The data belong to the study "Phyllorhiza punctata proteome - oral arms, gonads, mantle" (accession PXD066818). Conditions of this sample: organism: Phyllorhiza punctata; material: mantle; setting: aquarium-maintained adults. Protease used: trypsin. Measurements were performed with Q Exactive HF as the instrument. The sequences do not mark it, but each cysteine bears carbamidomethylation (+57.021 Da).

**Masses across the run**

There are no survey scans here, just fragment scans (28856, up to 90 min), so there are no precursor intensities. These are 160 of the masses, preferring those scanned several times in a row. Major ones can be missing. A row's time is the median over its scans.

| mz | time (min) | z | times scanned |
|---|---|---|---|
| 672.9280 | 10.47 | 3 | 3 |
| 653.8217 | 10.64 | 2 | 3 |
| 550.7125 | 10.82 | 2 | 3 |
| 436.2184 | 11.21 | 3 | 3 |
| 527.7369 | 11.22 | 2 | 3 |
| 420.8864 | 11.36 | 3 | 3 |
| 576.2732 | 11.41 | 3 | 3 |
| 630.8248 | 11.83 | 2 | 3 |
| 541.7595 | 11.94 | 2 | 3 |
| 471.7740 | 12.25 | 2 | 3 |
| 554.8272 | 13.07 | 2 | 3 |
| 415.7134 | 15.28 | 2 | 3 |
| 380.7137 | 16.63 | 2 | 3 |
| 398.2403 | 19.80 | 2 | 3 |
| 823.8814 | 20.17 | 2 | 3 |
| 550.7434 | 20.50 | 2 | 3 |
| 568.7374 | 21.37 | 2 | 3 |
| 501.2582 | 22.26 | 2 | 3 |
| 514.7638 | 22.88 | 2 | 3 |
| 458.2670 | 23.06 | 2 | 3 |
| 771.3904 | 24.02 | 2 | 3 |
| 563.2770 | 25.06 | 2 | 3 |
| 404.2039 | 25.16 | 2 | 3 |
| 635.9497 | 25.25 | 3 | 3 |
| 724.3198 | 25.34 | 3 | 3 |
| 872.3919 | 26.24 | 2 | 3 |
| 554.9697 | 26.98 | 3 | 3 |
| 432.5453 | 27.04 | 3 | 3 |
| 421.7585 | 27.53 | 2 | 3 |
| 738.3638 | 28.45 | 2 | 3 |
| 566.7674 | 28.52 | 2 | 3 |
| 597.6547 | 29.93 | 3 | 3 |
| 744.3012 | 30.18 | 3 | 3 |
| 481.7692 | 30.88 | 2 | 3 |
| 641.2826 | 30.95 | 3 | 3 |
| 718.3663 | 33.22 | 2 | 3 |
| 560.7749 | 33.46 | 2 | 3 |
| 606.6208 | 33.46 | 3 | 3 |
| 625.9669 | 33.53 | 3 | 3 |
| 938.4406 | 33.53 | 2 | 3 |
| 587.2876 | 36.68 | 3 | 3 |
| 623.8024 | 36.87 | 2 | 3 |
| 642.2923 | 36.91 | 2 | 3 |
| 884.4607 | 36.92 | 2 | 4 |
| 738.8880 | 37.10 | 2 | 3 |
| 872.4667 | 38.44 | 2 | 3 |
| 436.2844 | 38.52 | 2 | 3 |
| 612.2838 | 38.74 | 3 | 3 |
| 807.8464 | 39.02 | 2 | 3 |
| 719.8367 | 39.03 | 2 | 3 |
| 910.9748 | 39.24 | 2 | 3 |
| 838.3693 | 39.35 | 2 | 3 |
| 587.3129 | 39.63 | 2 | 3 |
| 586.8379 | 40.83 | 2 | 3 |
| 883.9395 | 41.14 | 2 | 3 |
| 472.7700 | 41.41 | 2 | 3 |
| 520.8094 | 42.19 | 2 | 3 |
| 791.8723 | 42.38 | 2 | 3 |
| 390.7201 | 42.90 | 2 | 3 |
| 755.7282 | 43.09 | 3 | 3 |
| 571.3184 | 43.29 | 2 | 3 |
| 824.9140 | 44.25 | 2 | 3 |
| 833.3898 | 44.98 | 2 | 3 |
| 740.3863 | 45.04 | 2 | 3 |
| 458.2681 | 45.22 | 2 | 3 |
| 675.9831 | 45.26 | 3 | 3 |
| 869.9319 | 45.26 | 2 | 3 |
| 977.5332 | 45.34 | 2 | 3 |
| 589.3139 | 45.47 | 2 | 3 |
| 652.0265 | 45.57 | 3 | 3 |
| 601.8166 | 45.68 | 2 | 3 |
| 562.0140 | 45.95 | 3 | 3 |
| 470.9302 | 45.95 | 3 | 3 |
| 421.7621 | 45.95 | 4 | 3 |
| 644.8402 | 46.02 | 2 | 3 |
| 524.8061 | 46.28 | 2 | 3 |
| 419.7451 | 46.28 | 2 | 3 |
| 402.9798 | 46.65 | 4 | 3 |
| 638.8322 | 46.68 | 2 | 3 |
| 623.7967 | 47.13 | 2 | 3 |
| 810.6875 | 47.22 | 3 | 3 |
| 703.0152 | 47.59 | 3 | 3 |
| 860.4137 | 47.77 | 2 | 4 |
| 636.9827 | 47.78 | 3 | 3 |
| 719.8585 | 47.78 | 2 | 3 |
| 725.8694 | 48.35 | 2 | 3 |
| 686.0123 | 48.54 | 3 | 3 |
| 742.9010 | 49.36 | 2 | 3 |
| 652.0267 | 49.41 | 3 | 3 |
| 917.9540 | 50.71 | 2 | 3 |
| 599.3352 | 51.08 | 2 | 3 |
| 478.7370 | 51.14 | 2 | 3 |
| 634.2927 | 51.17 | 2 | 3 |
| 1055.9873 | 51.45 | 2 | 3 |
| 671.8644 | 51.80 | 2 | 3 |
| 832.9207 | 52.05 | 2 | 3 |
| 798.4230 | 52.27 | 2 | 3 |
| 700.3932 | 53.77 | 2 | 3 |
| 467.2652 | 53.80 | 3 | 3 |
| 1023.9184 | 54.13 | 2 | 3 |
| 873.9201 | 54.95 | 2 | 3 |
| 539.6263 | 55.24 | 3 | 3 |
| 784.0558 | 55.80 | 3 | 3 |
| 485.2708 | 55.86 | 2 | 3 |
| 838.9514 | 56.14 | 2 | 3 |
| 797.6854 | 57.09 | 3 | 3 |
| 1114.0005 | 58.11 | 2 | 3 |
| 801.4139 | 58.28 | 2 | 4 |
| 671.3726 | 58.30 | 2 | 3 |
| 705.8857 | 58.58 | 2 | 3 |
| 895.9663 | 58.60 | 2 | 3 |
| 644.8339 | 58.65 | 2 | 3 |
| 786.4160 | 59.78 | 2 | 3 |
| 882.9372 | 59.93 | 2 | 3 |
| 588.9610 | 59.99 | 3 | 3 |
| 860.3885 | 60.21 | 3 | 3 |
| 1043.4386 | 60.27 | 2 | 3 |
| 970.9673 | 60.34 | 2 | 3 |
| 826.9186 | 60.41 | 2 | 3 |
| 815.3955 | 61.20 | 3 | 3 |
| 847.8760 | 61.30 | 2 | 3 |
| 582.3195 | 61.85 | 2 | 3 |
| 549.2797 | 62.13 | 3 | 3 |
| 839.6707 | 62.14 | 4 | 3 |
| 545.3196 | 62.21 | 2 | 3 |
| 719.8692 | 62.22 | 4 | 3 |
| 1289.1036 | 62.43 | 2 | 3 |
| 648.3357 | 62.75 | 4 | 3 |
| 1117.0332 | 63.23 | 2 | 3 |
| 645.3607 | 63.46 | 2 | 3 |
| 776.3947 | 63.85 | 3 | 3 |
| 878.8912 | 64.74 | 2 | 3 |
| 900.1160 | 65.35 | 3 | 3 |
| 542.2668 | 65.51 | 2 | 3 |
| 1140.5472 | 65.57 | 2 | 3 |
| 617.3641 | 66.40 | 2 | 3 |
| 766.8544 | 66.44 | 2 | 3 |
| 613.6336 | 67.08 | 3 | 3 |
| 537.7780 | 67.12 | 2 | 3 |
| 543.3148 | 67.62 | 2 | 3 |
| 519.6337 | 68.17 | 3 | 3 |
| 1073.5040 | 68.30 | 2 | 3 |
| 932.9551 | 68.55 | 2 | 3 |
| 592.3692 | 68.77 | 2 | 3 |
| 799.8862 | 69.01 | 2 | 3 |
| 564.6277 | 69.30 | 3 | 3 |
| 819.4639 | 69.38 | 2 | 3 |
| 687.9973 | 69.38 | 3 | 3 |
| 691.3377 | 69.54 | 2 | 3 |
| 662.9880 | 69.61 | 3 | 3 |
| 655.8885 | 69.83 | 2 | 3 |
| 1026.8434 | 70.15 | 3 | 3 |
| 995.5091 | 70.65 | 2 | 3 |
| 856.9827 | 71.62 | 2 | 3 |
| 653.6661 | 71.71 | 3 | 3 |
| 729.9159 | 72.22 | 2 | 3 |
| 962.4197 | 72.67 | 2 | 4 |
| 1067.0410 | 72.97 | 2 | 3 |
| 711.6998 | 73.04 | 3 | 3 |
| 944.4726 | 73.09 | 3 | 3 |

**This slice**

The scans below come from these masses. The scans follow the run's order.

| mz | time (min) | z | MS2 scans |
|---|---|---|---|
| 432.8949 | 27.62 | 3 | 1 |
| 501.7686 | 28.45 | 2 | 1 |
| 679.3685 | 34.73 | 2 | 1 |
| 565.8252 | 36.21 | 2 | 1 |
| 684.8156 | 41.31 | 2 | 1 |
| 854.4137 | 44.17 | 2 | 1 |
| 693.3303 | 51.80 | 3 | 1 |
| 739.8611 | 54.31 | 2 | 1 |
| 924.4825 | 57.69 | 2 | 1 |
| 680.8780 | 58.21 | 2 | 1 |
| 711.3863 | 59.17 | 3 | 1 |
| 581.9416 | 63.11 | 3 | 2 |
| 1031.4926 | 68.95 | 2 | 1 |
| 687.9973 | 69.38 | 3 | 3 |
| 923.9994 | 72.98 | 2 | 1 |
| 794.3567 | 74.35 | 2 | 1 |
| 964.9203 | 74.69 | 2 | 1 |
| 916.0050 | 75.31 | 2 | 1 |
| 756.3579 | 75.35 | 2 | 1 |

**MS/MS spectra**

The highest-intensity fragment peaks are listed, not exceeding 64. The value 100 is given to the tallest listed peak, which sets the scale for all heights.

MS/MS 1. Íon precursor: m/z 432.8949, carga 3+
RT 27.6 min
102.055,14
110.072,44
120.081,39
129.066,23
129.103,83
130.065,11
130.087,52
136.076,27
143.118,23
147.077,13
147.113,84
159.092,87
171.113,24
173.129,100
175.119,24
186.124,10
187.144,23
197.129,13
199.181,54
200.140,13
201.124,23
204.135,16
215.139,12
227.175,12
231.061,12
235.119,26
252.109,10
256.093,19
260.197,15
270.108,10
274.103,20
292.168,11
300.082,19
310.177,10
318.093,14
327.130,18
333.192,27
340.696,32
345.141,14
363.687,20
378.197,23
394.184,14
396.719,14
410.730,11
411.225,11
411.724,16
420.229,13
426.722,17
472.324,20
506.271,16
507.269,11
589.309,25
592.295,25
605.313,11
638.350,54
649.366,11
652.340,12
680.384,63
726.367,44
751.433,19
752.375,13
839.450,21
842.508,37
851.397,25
Peak labels:
m/z 110.072: H immonium
m/z 129.103: y1-H2O
m/z 130.087: y1-NH3
m/z 143.118: a2
m/z 147.113: y1
m/z 159.092: W immonium
m/z 171.113: b2
m/z 256.093: int GDT-H2O
m/z 274.103: int GDT
m/z 333.192: y2
m/z 345.141: int GDTA
m/z 363.687: y6++
m/z 394.184: int HNAA
m/z 420.229: y7++
m/z 506.271: y9++
m/z 589.309: y5
m/z 592.295: y11++
m/z 726.367: y6
m/z 839.450: y7
Match: IGDTALHNAAWK (prob. 99%)

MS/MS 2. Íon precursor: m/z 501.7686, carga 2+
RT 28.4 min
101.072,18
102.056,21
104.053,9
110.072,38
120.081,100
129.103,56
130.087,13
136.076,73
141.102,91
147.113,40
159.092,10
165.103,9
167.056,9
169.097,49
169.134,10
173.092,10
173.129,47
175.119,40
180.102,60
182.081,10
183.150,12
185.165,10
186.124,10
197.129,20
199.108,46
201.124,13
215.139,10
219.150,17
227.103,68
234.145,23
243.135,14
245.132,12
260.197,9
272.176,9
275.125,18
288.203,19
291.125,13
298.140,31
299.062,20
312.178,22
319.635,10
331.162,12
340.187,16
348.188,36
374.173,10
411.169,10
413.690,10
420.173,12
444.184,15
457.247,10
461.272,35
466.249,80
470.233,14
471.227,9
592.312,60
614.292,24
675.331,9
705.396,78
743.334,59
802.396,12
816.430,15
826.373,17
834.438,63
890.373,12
Peak labels:
m/z 102.056: E immonium
m/z 104.053: M immonium
m/z 129.103: y1-H2O
m/z 130.087: y1-NH3
m/z 141.102: a2
m/z 147.113: y1
m/z 169.097: b2
m/z 234.145: y2
m/z 298.140: b3
m/z 331.162: y3-NH3
m/z 340.187: int PEI
m/z 348.188: y3
m/z 374.173: int EIM
m/z 457.247: y8-H2O++
m/z 461.272: y4
m/z 466.249: y8++
m/z 471.227: int PEIM
m/z 592.312: y5
m/z 705.396: y6
m/z 816.430: y7-H2O
m/z 834.438: y7
Match: APEIMLNSK (prob. 99%)

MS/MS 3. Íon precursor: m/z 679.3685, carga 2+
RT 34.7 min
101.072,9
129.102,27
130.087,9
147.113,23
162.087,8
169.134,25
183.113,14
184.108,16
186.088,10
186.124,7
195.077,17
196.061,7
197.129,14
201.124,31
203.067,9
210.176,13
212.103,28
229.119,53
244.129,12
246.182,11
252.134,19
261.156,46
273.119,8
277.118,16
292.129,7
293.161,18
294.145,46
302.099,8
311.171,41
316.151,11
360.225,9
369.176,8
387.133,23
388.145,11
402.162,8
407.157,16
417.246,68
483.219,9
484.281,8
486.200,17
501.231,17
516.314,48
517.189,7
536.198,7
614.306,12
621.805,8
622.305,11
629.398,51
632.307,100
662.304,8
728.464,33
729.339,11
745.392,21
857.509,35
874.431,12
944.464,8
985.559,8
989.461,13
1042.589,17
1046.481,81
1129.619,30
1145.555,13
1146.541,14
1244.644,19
Peak labels:
m/z 101.072: Q immonium
m/z 129.102: y1-H2O
m/z 130.087: y1-NH3
m/z 147.113: y1
m/z 186.088: int GQ
m/z 201.124: a2
m/z 203.067: int DS
m/z 229.119: b2
m/z 244.129: y2-NH3
m/z 261.156: y2
m/z 273.119: int SGQ
m/z 316.151: b3
m/z 360.225: y3
m/z 388.145: int DSGQ
m/z 402.162: int SGQE
m/z 417.246: y4
m/z 483.219: b5-H2O
m/z 484.281: y9-H2O++
m/z 501.231: b5
m/z 516.314: y5
m/z 629.398: y6
m/z 728.464: y7
m/z 729.339: b7
m/z 857.509: y8
m/z 985.559: y9
m/z 1042.589: y10
m/z 1129.619: y11
m/z 1244.644: y12
Match: IDSGQEVIVGVNK (prob. 99%)

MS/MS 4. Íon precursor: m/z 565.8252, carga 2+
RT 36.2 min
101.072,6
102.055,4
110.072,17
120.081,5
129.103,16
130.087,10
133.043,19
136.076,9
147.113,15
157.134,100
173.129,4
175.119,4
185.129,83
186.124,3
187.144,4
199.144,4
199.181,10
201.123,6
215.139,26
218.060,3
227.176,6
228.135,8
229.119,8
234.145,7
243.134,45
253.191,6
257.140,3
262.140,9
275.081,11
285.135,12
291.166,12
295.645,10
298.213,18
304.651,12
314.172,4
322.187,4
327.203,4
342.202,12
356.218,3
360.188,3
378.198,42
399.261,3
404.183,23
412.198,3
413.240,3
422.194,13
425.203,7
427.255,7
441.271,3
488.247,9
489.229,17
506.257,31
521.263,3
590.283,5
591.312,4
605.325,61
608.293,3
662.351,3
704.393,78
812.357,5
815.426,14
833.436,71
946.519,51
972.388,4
Peak labels:
m/z 101.072: Q immonium
m/z 102.055: E immonium
m/z 129.103: y1-H2O
m/z 130.087: y1-NH3
m/z 147.113: y1
m/z 157.134: a2
m/z 185.129: b2
m/z 199.144: int VV
m/z 199.181: int LL-CO
m/z 201.123: int EV-CO
m/z 215.139: int LE-CO
m/z 227.176: int LL
m/z 228.135: int VQ
m/z 229.119: int EV
m/z 234.145: y2
m/z 243.134: int LE
m/z 291.166: y3
m/z 298.213: b3
m/z 327.203: int VVQ
m/z 342.202: int LEV
m/z 356.218: int LLE
m/z 360.188: y4-H2O
m/z 378.198: y4
m/z 399.261: a4
m/z 427.255: b4
m/z 441.271: int LEVV
m/z 488.247: y5-H2O
m/z 489.229: y5-NH3
m/z 506.257: y5
m/z 605.325: y6
m/z 704.393: y7
m/z 815.426: y8-H2O
m/z 833.436: y8
m/z 946.519: y9
Match: ALLEVVQSGSK (prob. 99%)

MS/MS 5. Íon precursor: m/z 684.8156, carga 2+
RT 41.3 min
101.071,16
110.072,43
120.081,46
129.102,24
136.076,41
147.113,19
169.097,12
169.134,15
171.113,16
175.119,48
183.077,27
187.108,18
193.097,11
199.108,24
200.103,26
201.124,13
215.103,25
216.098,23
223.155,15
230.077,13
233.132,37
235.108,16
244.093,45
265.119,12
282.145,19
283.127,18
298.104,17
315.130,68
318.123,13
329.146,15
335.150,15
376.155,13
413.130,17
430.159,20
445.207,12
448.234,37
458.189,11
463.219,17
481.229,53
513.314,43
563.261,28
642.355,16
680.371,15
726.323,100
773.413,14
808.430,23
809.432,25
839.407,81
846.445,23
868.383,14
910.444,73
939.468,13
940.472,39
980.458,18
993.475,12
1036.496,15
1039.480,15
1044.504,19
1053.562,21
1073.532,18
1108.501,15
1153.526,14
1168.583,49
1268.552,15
Peak labels:
m/z 136.076: Y immonium
m/z 175.119: y1
m/z 187.108: a2
m/z 215.103: b2
m/z 315.130: int NEA
m/z 318.123: y2-NH3
m/z 329.146: b3
m/z 335.150: y2
m/z 430.159: int DNEA
m/z 448.234: y3
m/z 458.189: b4
m/z 463.219: int AIYD
m/z 563.261: y4
m/z 726.323: y5
m/z 839.407: y6
m/z 910.444: y7
m/z 1039.480: y8
m/z 1153.526: y9
m/z 1268.552: y10
Match: VDNEAIYDICR picked at isotope +1 (prob. 80%); else VDNEALYDICR picked at isotope +1 (prob. 15%)
The I/L forms fit the peaks equally well.

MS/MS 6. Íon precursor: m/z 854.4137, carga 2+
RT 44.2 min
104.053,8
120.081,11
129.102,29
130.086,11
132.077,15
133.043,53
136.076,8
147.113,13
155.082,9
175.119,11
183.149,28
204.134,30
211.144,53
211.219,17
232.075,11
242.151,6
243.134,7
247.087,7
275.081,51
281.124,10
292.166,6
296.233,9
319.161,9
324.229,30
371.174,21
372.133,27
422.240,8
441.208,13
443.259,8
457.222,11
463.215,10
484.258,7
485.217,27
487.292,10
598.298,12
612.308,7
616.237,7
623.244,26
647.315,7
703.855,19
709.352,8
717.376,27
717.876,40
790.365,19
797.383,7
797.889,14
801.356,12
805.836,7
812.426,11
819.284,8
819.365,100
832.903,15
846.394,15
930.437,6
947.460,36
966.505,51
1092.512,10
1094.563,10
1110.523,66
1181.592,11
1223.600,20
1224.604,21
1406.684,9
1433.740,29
Peak labels:
m/z 129.102: y1-H2O
m/z 130.086: y1-NH3
m/z 133.043: C(cam) immonium
m/z 136.076: Y immonium
m/z 147.113: y1
m/z 204.134: y2
m/z 232.075: b2
m/z 319.161: y3
m/z 463.215: y5
m/z 612.308: y11++
m/z 616.237: int PVCGSD
m/z 623.244: y6
m/z 801.356: y8-H2O
m/z 819.365: y8
m/z 930.437: y9-NH3
m/z 947.460: y9
m/z 1092.512: y10-H2O
m/z 1110.523: y10
m/z 1223.600: y11
m/z 1224.604: y11 13C
Match: ACPRLYKPVCGSDGK (prob. 99%)

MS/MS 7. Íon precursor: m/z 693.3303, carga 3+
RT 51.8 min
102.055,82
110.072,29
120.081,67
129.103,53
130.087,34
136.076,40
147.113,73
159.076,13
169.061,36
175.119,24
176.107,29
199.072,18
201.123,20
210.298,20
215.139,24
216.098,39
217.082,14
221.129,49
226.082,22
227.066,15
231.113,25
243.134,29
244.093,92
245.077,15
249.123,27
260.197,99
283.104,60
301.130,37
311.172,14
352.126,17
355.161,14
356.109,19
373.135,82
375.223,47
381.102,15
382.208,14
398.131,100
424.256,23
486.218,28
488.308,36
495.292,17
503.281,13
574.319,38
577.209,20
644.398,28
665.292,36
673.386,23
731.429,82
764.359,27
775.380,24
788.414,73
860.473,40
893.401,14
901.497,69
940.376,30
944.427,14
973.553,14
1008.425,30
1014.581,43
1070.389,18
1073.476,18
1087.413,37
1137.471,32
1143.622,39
Peak labels:
m/z 102.055: a1
m/z 110.072: H immonium
m/z 129.103: y1-H2O
m/z 130.087: y1-NH3
m/z 136.076: Y immonium
m/z 147.113: y1
m/z 159.076: a2
m/z 169.061: b2-H2O
m/z 260.197: y2
m/z 283.104: b3-H2O
m/z 375.223: y3
m/z 398.131: b4-H2O
m/z 488.308: y4
m/z 577.209: int YHEM[Oxidation]
m/z 644.398: y6
m/z 731.429: y7
m/z 775.380: y13++
m/z 860.473: y8
m/z 940.376: b8-H2O
m/z 973.553: y9
m/z 1087.413: b9-H2O
Match: EGNDLYHEM[Oxidation]IESGVIDLK (prob. 95%)

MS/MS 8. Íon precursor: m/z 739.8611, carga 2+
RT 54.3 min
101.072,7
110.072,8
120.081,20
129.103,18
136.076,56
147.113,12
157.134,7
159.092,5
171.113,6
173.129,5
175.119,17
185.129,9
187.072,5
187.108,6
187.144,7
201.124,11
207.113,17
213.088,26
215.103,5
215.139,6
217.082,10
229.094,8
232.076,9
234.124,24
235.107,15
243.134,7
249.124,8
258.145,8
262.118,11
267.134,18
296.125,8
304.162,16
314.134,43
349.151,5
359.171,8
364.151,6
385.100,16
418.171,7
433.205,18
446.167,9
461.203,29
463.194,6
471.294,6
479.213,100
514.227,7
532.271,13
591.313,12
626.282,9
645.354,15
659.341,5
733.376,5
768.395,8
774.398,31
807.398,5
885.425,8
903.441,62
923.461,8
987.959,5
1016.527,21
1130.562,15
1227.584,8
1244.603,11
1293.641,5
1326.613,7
Peak labels:
m/z 136.076: Y immonium
m/z 175.119: y1
m/z 207.113: a2
m/z 235.107: b2
m/z 304.162: y2
m/z 349.151: b3
m/z 433.205: y3
m/z 446.167: b4-NH3
m/z 463.194: b4
m/z 532.271: y4
m/z 645.354: y5
m/z 774.398: y6
m/z 885.425: y7-H2O
m/z 903.441: y7
m/z 1016.527: y8
m/z 1130.562: y9
m/z 1227.584: y10-NH3
m/z 1244.603: y10
Match: YANNLEELVEER (prob. 99%)

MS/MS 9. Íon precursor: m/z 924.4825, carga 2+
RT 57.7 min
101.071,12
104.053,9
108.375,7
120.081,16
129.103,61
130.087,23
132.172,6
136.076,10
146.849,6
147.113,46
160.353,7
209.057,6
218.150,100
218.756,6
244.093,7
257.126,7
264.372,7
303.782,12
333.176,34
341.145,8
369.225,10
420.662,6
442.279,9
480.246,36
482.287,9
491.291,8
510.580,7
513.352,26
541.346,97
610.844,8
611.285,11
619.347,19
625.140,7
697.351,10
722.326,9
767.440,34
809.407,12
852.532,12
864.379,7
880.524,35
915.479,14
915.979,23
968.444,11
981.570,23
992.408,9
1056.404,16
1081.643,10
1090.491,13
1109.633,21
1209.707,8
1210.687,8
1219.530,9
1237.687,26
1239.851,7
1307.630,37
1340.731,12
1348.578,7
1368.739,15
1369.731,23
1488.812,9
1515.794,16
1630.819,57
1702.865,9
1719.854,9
Peak labels:
m/z 101.071: Q immonium
m/z 104.053: M immonium
m/z 120.081: F immonium
m/z 129.103: y1-H2O
m/z 130.087: y1-NH3
m/z 147.113: y1
m/z 218.150: y2
m/z 257.126: int QQ
m/z 333.176: y3
m/z 442.279: b4
m/z 480.246: y4
m/z 482.287: b9-H2O++
m/z 491.291: b9++
m/z 513.352: a5
m/z 541.346: b5
m/z 611.285: y5
m/z 619.347: b11++
m/z 697.351: int PELTQQ
m/z 767.440: b7
m/z 852.532: a8
m/z 880.524: b8
m/z 915.479: prec-H2O++
m/z 915.979: prec-NH3++
m/z 968.444: y8
m/z 981.570: b9
m/z 1081.643: a10
m/z 1109.633: b10
m/z 1237.687: b11
m/z 1307.630: y11
m/z 1340.731: a12
m/z 1368.739: b12
m/z 1369.731: b12 13C
m/z 1515.794: b13
m/z 1630.819: b14
Match: RALTVPELTQQMFDAK (prob. 99%)

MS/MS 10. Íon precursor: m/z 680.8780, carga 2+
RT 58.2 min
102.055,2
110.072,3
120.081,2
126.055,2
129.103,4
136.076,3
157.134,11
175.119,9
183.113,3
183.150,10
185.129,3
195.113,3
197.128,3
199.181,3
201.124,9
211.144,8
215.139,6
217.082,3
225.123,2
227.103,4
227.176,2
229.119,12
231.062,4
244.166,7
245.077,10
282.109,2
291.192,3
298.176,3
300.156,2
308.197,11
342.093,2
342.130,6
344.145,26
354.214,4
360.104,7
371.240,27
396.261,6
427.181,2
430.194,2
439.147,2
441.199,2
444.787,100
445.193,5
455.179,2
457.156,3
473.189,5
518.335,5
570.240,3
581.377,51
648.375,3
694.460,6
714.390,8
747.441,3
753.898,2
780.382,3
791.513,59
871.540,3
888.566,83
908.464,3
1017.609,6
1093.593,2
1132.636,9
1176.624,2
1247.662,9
Peak labels:
m/z 102.055: E immonium
m/z 175.119: y1
m/z 183.150: int PI-CO
m/z 195.113: int PP
m/z 197.128: int PV
m/z 201.124: a2
m/z 211.144: int PI
m/z 217.082: int DE-CO
m/z 227.103: int EP
m/z 229.119: b2
m/z 231.062: int DD
m/z 245.077: int DE
m/z 308.197: int PIP
m/z 342.093: int DDE-H2O
m/z 342.130: int DEP
m/z 344.145: b3
m/z 354.214: y3-NH3
m/z 360.104: int DDE
m/z 371.240: y3
m/z 396.261: y7++
m/z 444.787: y8++
m/z 445.193: a4
m/z 455.179: b4-H2O
m/z 457.156: int DDEP
m/z 473.189: b4
m/z 518.335: int PIPPL
m/z 570.240: b5
m/z 581.377: y5
m/z 780.382: b7
m/z 791.513: y7
m/z 871.540: y8-NH3
m/z 888.566: y8
m/z 1017.609: y9
m/z 1132.636: y10
m/z 1247.662: y11
Match: IDDEPIPPLPVR (prob. 75%)

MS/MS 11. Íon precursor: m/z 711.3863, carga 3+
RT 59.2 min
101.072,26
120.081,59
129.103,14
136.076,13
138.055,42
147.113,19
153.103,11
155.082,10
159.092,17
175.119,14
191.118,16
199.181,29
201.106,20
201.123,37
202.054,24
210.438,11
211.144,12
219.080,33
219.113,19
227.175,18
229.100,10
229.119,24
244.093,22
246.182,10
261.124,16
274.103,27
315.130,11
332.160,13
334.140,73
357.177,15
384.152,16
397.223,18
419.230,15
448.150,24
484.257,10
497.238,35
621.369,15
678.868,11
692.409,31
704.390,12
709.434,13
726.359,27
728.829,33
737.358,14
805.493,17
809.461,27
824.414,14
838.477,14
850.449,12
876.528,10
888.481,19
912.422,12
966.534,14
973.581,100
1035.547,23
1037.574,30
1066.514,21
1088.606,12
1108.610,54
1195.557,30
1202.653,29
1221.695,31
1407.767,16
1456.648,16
Peak labels:
m/z 101.072: Q immonium
m/z 120.081: F immonium
m/z 129.103: y1-H2O
m/z 147.113: y1
m/z 155.082: b2
m/z 201.123: y4-NH3++
m/z 888.481: y10
m/z 1035.547: y11
Match: GPPQLFTLDKFDVAGAGASLK (prob. 30%); else EVQALIAEGIALVWESYKL (prob. 15%)
More than one peptide fits the precursor and some of the fragments.

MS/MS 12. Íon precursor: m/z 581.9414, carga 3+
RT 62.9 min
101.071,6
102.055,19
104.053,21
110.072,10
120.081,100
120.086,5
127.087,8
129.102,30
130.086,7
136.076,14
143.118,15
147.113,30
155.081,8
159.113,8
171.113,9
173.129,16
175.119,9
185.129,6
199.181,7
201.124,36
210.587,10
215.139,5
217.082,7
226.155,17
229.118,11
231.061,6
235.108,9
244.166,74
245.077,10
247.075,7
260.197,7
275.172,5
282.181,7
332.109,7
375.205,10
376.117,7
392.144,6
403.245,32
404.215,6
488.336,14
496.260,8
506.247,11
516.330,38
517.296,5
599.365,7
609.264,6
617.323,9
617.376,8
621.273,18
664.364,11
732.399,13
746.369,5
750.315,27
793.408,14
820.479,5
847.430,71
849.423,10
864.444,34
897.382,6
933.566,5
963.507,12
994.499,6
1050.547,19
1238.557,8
Peak labels:
m/z 104.053: M immonium
m/z 120.081: F immonium
m/z 129.102: y1-H2O
m/z 130.086: y1-NH3
m/z 147.113: y1
m/z 215.139: int IT
m/z 217.082: int TD
m/z 226.155: y2-H2O
m/z 231.061: int DD
m/z 244.166: y2
m/z 245.077: int Q[Deamidated]D
m/z 247.075: int DM
m/z 332.109: int TDD
m/z 375.205: y3
m/z 376.117: int Q[Deamidated]DM
m/z 392.144: int DFQ[Deamidated]
m/z 403.245: b3
m/z 488.336: a4
m/z 506.247: y4
m/z 516.330: b4
m/z 599.365: b5-H2O
m/z 617.376: b5
m/z 621.273: y5
m/z 732.399: b6
m/z 750.315: y6
m/z 847.430: b7
m/z 897.382: y7
m/z 994.499: b8
m/z 1238.557: b10
Match: RVFITDDFQ[Deamidated]DMMPK (prob. 99%)

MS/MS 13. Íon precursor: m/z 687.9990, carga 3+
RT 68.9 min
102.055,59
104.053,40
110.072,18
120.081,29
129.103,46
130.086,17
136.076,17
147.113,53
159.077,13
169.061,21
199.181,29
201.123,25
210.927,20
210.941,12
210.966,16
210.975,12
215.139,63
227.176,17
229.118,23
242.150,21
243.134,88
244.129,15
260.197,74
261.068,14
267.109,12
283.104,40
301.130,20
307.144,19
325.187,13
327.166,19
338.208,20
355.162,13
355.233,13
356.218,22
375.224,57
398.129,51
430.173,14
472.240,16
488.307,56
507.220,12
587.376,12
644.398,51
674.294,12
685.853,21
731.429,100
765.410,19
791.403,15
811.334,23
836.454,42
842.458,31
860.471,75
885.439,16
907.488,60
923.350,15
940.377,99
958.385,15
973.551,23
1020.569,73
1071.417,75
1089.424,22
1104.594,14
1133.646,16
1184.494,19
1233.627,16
Relative to scan 7, this peptide measures about 15.99 Da lighter. Recurring here: scan 7's y1, y2, y3, y4, y6, y7, y8 and y9.
Peak labels:
m/z 102.055: a1
m/z 104.053: M immonium
m/z 110.072: H immonium
m/z 129.103: y1-H2O
m/z 130.086: y1-NH3
m/z 136.076: Y immonium
m/z 147.113: y1
m/z 159.077: a2
m/z 169.061: b2-H2O
m/z 201.123: int DL-CO
m/z 215.139: int IE-CO
m/z 229.118: int DL
m/z 243.134: int IE
m/z 244.129: int SGV
m/z 260.197: y2
m/z 267.109: int HE
m/z 283.104: b3-H2O
m/z 301.130: int YH
m/z 375.224: y3
m/z 398.129: b4-H2O
m/z 430.173: int YHE
m/z 488.307: y4
m/z 587.376: y5
m/z 644.398: y6
m/z 685.853: y12++
m/z 731.429: y7
m/z 811.334: b7-H2O
m/z 842.458: y8-H2O
m/z 860.471: y8
m/z 940.377: b8-H2O
m/z 958.385: b8
m/z 973.551: y9
m/z 1071.417: b9-H2O
m/z 1089.424: b9
m/z 1104.594: y10
m/z 1184.494: b10-H2O
m/z 1233.627: y11
Match: EGNDLYHEMIESGVIDLK (prob. 99%)

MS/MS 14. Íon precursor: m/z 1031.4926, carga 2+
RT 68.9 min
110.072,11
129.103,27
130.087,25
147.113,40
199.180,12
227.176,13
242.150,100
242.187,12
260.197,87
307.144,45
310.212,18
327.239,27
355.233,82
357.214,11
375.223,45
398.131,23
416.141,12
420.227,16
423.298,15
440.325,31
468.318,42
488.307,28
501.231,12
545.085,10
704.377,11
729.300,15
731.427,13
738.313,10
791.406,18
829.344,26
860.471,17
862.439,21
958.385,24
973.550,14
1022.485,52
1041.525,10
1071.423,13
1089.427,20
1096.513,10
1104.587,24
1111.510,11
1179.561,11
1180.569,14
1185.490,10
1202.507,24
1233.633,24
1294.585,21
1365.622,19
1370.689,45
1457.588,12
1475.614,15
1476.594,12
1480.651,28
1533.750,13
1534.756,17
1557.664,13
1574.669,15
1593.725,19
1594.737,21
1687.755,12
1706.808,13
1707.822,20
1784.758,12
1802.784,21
Same neutral mass as scan 13, at another charge and at about the same time. The peaks in common include scan 13's y2, y3, y4, y7, y8, y9, y10 and y11.
Peak labels:
m/z 110.072: H immonium
m/z 129.103: y1-H2O
m/z 130.087: y1-NH3
m/z 147.113: y1
m/z 242.187: y2-H2O
m/z 260.197: y2
m/z 357.214: y3-H2O
m/z 375.223: y3
m/z 398.131: b4-H2O
m/z 416.141: b4
m/z 488.307: y4
m/z 729.300: b13-H2O++
m/z 731.427: y7
m/z 738.313: b13++
m/z 829.344: b7
m/z 860.471: y8
m/z 958.385: b8
m/z 973.550: y9
m/z 1022.485: prec-H2O++
m/z 1071.423: b9-H2O
m/z 1089.427: b9
m/z 1104.587: y10
m/z 1185.490: b10-NH3
m/z 1202.507: b10
m/z 1233.633: y11
m/z 1370.689: y12
m/z 1457.588: b13-H2O
m/z 1475.614: b13
m/z 1533.750: y13
m/z 1534.756: y13 13C
m/z 1557.664: b14-NH3
m/z 1574.669: b14
m/z 1687.755: b15
m/z 1784.758: b16-H2O
m/z 1802.784: b16
Match: EGNDLYHEMIESGVIDLK (prob. 99%)

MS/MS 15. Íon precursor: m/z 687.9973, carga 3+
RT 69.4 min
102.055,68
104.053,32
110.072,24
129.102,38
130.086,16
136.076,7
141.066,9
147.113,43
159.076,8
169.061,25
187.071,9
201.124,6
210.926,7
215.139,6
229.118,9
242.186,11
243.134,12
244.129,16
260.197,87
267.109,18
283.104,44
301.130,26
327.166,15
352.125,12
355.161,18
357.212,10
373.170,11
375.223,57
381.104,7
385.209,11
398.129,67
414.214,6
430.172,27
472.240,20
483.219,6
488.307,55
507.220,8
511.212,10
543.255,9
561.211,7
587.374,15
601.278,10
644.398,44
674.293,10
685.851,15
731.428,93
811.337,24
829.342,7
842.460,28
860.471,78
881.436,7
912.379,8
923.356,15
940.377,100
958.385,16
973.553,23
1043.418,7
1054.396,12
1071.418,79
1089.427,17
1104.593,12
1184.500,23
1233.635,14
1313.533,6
Same neutral mass as scan 14, in a different charge state and at about the same time. Recurring here: that scan's y2, y3, y4, y7, y8, y9, y10 and y11.
Peak labels:
m/z 102.055: a1
m/z 104.053: M immonium
m/z 110.072: H immonium
m/z 129.102: y1-H2O
m/z 130.086: y1-NH3
m/z 136.076: Y immonium
m/z 147.113: y1
m/z 159.076: a2
m/z 169.061: b2-H2O
m/z 187.071: b2
m/z 201.124: int DL-CO
m/z 215.139: int IE-CO
m/z 229.118: int DL
m/z 242.186: y2-H2O
m/z 243.134: int IE
m/z 244.129: int SGV
m/z 260.197: y2
m/z 267.109: int HE
m/z 283.104: b3-H2O
m/z 301.130: int YH
m/z 357.212: y3-H2O
m/z 373.170: int ESGV
m/z 375.223: y3
m/z 385.209: int GVID
m/z 398.129: b4-H2O
m/z 414.214: int LYH
m/z 430.172: int YHE
m/z 488.307: y4
m/z 511.212: b5-H2O
m/z 543.255: int LYHE
m/z 561.211: int YHEM
m/z 587.374: y5
m/z 644.398: y6
m/z 685.851: y12++
m/z 731.428: y7
m/z 811.337: b7-H2O
m/z 829.342: b7
m/z 842.460: y8-H2O
m/z 860.471: y8
m/z 881.436: y15++
m/z 940.377: b8-H2O
m/z 958.385: b8
m/z 973.553: y9
m/z 1071.418: b9-H2O
m/z 1089.427: b9
m/z 1104.593: y10
m/z 1184.500: b10-H2O
m/z 1233.635: y11
m/z 1313.533: b11-H2O
Match: EGNDLYHEMIESGVIDLK (prob. 99%)

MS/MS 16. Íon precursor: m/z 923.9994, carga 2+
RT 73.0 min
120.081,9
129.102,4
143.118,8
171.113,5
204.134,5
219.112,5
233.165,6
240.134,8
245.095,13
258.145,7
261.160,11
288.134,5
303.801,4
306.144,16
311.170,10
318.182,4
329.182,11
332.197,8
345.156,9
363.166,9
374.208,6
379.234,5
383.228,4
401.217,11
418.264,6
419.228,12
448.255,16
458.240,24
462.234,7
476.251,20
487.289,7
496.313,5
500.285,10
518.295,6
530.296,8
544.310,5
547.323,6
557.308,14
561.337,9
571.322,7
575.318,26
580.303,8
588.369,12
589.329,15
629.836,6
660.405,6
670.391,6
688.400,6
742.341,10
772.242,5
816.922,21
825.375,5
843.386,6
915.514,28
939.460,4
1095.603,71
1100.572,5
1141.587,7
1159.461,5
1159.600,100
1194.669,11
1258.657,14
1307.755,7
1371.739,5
Peak labels:
m/z 120.081: F immonium
m/z 129.102: y1-H2O
m/z 143.118: a2
m/z 171.113: b2
m/z 204.134: y2
m/z 219.112: int AF
m/z 233.165: int FL-CO
m/z 240.134: b3-H2O
m/z 245.095: int PM[Oxidation]
m/z 258.145: b3
m/z 261.160: int FL
m/z 288.134: int SAF-H2O
m/z 306.144: int SAF
m/z 311.170: b4-H2O
m/z 329.182: b4
m/z 332.197: int AFL
m/z 418.264: y4
m/z 419.228: int ISAF
m/z 448.255: a5
m/z 458.240: b5-H2O
m/z 476.251: b5
m/z 561.337: a6
m/z 571.322: b6-H2O
m/z 580.303: y11++
m/z 588.369: y6
m/z 589.329: b6
m/z 629.836: y12++
m/z 660.405: a7
m/z 670.391: b7-H2O
m/z 688.400: b7
m/z 915.514: y9
m/z 1095.603: y11-CH4SO
m/z 1141.587: y11-H2O
m/z 1159.600: y11
m/z 1194.669: y12-CH4SO
m/z 1258.657: y12
m/z 1307.755: y13-CH4SO
m/z 1371.739: y13
Match: GISAFLVPM[Oxidation]PTEGLTLGK (prob. 98%)

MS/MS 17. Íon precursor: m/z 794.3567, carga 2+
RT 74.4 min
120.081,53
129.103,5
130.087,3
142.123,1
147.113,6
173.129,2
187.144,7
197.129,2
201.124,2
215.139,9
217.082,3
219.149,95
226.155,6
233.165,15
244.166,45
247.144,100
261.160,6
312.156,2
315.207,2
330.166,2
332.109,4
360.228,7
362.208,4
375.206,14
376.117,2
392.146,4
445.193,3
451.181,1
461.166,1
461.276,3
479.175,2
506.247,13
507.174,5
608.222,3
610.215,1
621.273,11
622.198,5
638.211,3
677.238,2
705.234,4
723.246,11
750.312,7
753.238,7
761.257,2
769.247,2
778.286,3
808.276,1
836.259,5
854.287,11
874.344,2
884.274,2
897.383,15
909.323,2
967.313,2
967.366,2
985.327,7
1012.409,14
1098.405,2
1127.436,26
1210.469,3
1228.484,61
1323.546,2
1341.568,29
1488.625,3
Against scan 12, this peptide measures about 156.10 Da lighter. The peaks in common include that scan's y1, y2, y3, y4, y5, y6 and y7. Shifted by that mass: scan 12's b3 to 247.144 (b2 here), b4 to 360.228 (b3 here), b5 to 461.276 (b4 here).
Peak labels:
m/z 120.081: F immonium
m/z 129.103: y1-H2O
m/z 130.087: y1-NH3
m/z 147.113: y1
m/z 187.144: int IT-CO
m/z 197.129: int IT-H2O
m/z 215.139: int IT
m/z 217.082: int TD
m/z 219.149: a2
m/z 226.155: y2-H2O
m/z 233.165: int FI-CO
m/z 244.166: y2
m/z 247.144: b2
m/z 261.160: int FI
m/z 312.156: int ITD-H2O
m/z 330.166: int ITD
m/z 332.109: int TDD
m/z 360.228: b3
m/z 362.208: int FIT
m/z 375.206: y3
m/z 376.117: int Q[Deamidated]DM
m/z 392.146: int DFQ[Deamidated]
m/z 445.193: int ITDD
m/z 461.276: b4
m/z 479.175: int TDDF
m/z 506.247: y4
m/z 507.174: int DDFQ[Deamidated]
m/z 621.273: y5
m/z 750.312: y6
m/z 897.383: y7
m/z 1012.409: y8
m/z 1127.436: y9
m/z 1210.469: y10-H2O
m/z 1228.484: y10
m/z 1323.546: y11-H2O
m/z 1341.568: y11
m/z 1488.625: y12
Match: VFITDDFQ[Deamidated]DMMPK (prob. 99%)

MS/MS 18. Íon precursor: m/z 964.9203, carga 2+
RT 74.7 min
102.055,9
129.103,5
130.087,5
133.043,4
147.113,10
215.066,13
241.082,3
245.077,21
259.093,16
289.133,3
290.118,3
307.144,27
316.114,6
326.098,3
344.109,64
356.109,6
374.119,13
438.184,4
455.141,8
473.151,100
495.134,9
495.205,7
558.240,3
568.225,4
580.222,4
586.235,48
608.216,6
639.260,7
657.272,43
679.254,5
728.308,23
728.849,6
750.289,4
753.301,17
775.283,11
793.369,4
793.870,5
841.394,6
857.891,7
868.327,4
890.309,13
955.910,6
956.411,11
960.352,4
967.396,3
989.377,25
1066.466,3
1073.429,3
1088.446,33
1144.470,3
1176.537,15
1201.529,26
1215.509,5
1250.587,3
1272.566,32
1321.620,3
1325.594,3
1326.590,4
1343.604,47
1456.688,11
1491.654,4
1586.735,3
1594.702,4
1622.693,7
Peak labels:
m/z 102.055: E immonium
m/z 129.103: y1-H2O
m/z 130.087: y1-NH3
m/z 133.043: C(cam) immonium
m/z 147.113: y1
m/z 289.133: y2-H2O
m/z 290.118: y2-NH3
m/z 307.144: y2
m/z 438.184: y3
m/z 495.205: y4
m/z 639.260: y6
m/z 753.301: y7
m/z 868.327: y8
m/z 967.396: y9
m/z 1066.466: y10
m/z 1250.587: y12
m/z 1321.620: y13
Match: M[Oxidation]EDDVAALVVDNGSGMCK picked at isotope +2 (prob. 65%); else M[Oxidation]DDDIAALVVDNGSGMCK picked at isotope +2 (prob. 25%)
More than one peptide fits the precursor and some of the fragments.

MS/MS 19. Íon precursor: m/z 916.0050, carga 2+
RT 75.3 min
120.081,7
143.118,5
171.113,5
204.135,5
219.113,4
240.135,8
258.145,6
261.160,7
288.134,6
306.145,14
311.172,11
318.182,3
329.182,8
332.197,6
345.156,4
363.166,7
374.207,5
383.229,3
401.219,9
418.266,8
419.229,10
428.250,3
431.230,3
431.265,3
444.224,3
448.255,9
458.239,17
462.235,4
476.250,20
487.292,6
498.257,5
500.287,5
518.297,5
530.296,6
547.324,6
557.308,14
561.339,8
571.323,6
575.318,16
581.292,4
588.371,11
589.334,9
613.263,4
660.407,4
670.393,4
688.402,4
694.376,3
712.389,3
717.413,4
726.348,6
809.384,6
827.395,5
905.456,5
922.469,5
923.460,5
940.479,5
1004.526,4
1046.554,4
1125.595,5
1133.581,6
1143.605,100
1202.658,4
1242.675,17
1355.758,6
Relative to scan 16, the neutral mass is about 15.99 Da lighter. Shared peaks include that scan's b3, b4, b5, b6, b7, y2, y4 and y6. Moved by the same mass: that scan's y11 to 1143.605, y12 to 1242.675, y13 to 1355.758.
Peak labels:
m/z 120.081: F immonium
m/z 143.118: a2
m/z 171.113: b2
m/z 204.135: y2
m/z 219.113: int AF
m/z 240.135: b3-H2O
m/z 258.145: b3
m/z 261.160: int FL
m/z 288.134: int SAF-H2O
m/z 306.145: int SAF
m/z 311.172: b4-H2O
m/z 329.182: b4
m/z 332.197: int AFL
m/z 418.266: y4
m/z 419.229: int ISAF
m/z 431.265: int AFLV
m/z 448.255: a5
m/z 458.239: b5-H2O
m/z 476.250: b5
m/z 498.257: int PTEGL
m/z 561.339: a6
m/z 571.323: b6-H2O
m/z 588.371: y6
m/z 589.334: b6
m/z 613.263: int PMPTEG
m/z 660.407: a7
m/z 670.393: b7-H2O
m/z 688.402: b7
m/z 717.413: y7
m/z 1046.554: y10
m/z 1125.595: y11-H2O
m/z 1143.605: y11
m/z 1242.675: y12
m/z 1355.758: y13
Match: GISAFLVPMPTEGLTLGK (prob. 99%)

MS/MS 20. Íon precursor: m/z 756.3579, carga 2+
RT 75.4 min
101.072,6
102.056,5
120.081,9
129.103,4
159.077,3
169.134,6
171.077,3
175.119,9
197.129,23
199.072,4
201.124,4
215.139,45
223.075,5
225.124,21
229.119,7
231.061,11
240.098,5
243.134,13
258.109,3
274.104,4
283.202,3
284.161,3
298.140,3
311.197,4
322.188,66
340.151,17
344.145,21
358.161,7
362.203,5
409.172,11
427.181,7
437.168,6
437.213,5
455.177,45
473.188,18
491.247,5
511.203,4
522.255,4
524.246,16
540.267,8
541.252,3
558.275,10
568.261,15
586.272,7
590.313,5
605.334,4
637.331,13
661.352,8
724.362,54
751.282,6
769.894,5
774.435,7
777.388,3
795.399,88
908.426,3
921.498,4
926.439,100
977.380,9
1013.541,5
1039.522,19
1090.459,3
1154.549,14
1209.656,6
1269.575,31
Peak labels:
m/z 102.056: a1
m/z 120.081: F immonium
m/z 159.077: int AS
m/z 175.119: y1
m/z 201.124: int SL
m/z 215.139: a2
m/z 225.124: b2-H2O
m/z 229.119: int LD
m/z 231.061: int DD
m/z 243.134: b2
m/z 322.188: y2
m/z 340.151: b3-H2O
m/z 344.145: int LDD
m/z 358.161: b3
m/z 437.213: y3
m/z 455.177: b4-H2O
m/z 473.188: b4
m/z 524.246: y4
m/z 558.275: a5
m/z 568.261: b5-H2O
m/z 586.272: b5
m/z 637.331: y5
m/z 724.362: y6
m/z 777.388: y7-H2O
m/z 795.399: y7
m/z 908.426: y8-H2O
m/z 926.439: y8
m/z 1039.522: y9
m/z 1154.549: y10
m/z 1269.575: y11
Match: ELDDLMASLSDFR (prob. 99%)

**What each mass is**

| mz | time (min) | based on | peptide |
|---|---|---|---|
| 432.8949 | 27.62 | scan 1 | IGDTALHNAAWK |
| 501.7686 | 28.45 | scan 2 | APEIMLNSK |
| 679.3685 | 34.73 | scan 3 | IDSGQEVIVGVNK |
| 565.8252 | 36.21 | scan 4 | ALLEVVQSGSK |
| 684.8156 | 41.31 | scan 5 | VDNEAIYDICR picked at isotope +1 (I or L uncertain) |
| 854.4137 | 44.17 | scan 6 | ACPRLYKPVCGSDGK |
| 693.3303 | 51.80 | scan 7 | EGNDLYHEM[Oxidation]IESGVIDLK |
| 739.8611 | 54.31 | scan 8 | YANNLEELVEER |
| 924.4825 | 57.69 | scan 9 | RALTVPELTQQMFDAK |
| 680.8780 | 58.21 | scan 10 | IDDEPIPPLPVR (uncertain) |
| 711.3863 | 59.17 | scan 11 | GPPQLFTLDKFDVAGAGASLK (only a guess) |
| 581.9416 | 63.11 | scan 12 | RVFITDDFQ[Deamidated]DMMPK |
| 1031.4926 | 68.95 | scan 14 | EGNDLYHEMIESGVIDLK |
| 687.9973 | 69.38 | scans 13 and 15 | EGNDLYHEMIESGVIDLK |
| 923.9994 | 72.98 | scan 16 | GISAFLVPM[Oxidation]PTEGLTLGK |
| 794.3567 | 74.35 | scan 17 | VFITDDFQ[Deamidated]DMMPK |
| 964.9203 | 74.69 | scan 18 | M[Oxidation]EDDVAALVVDNGSGMCK picked at isotope +2 (uncertain) |
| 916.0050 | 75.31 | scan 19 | GISAFLVPMPTEGLTLGK |
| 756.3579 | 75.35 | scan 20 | ELDDLMASLSDFR |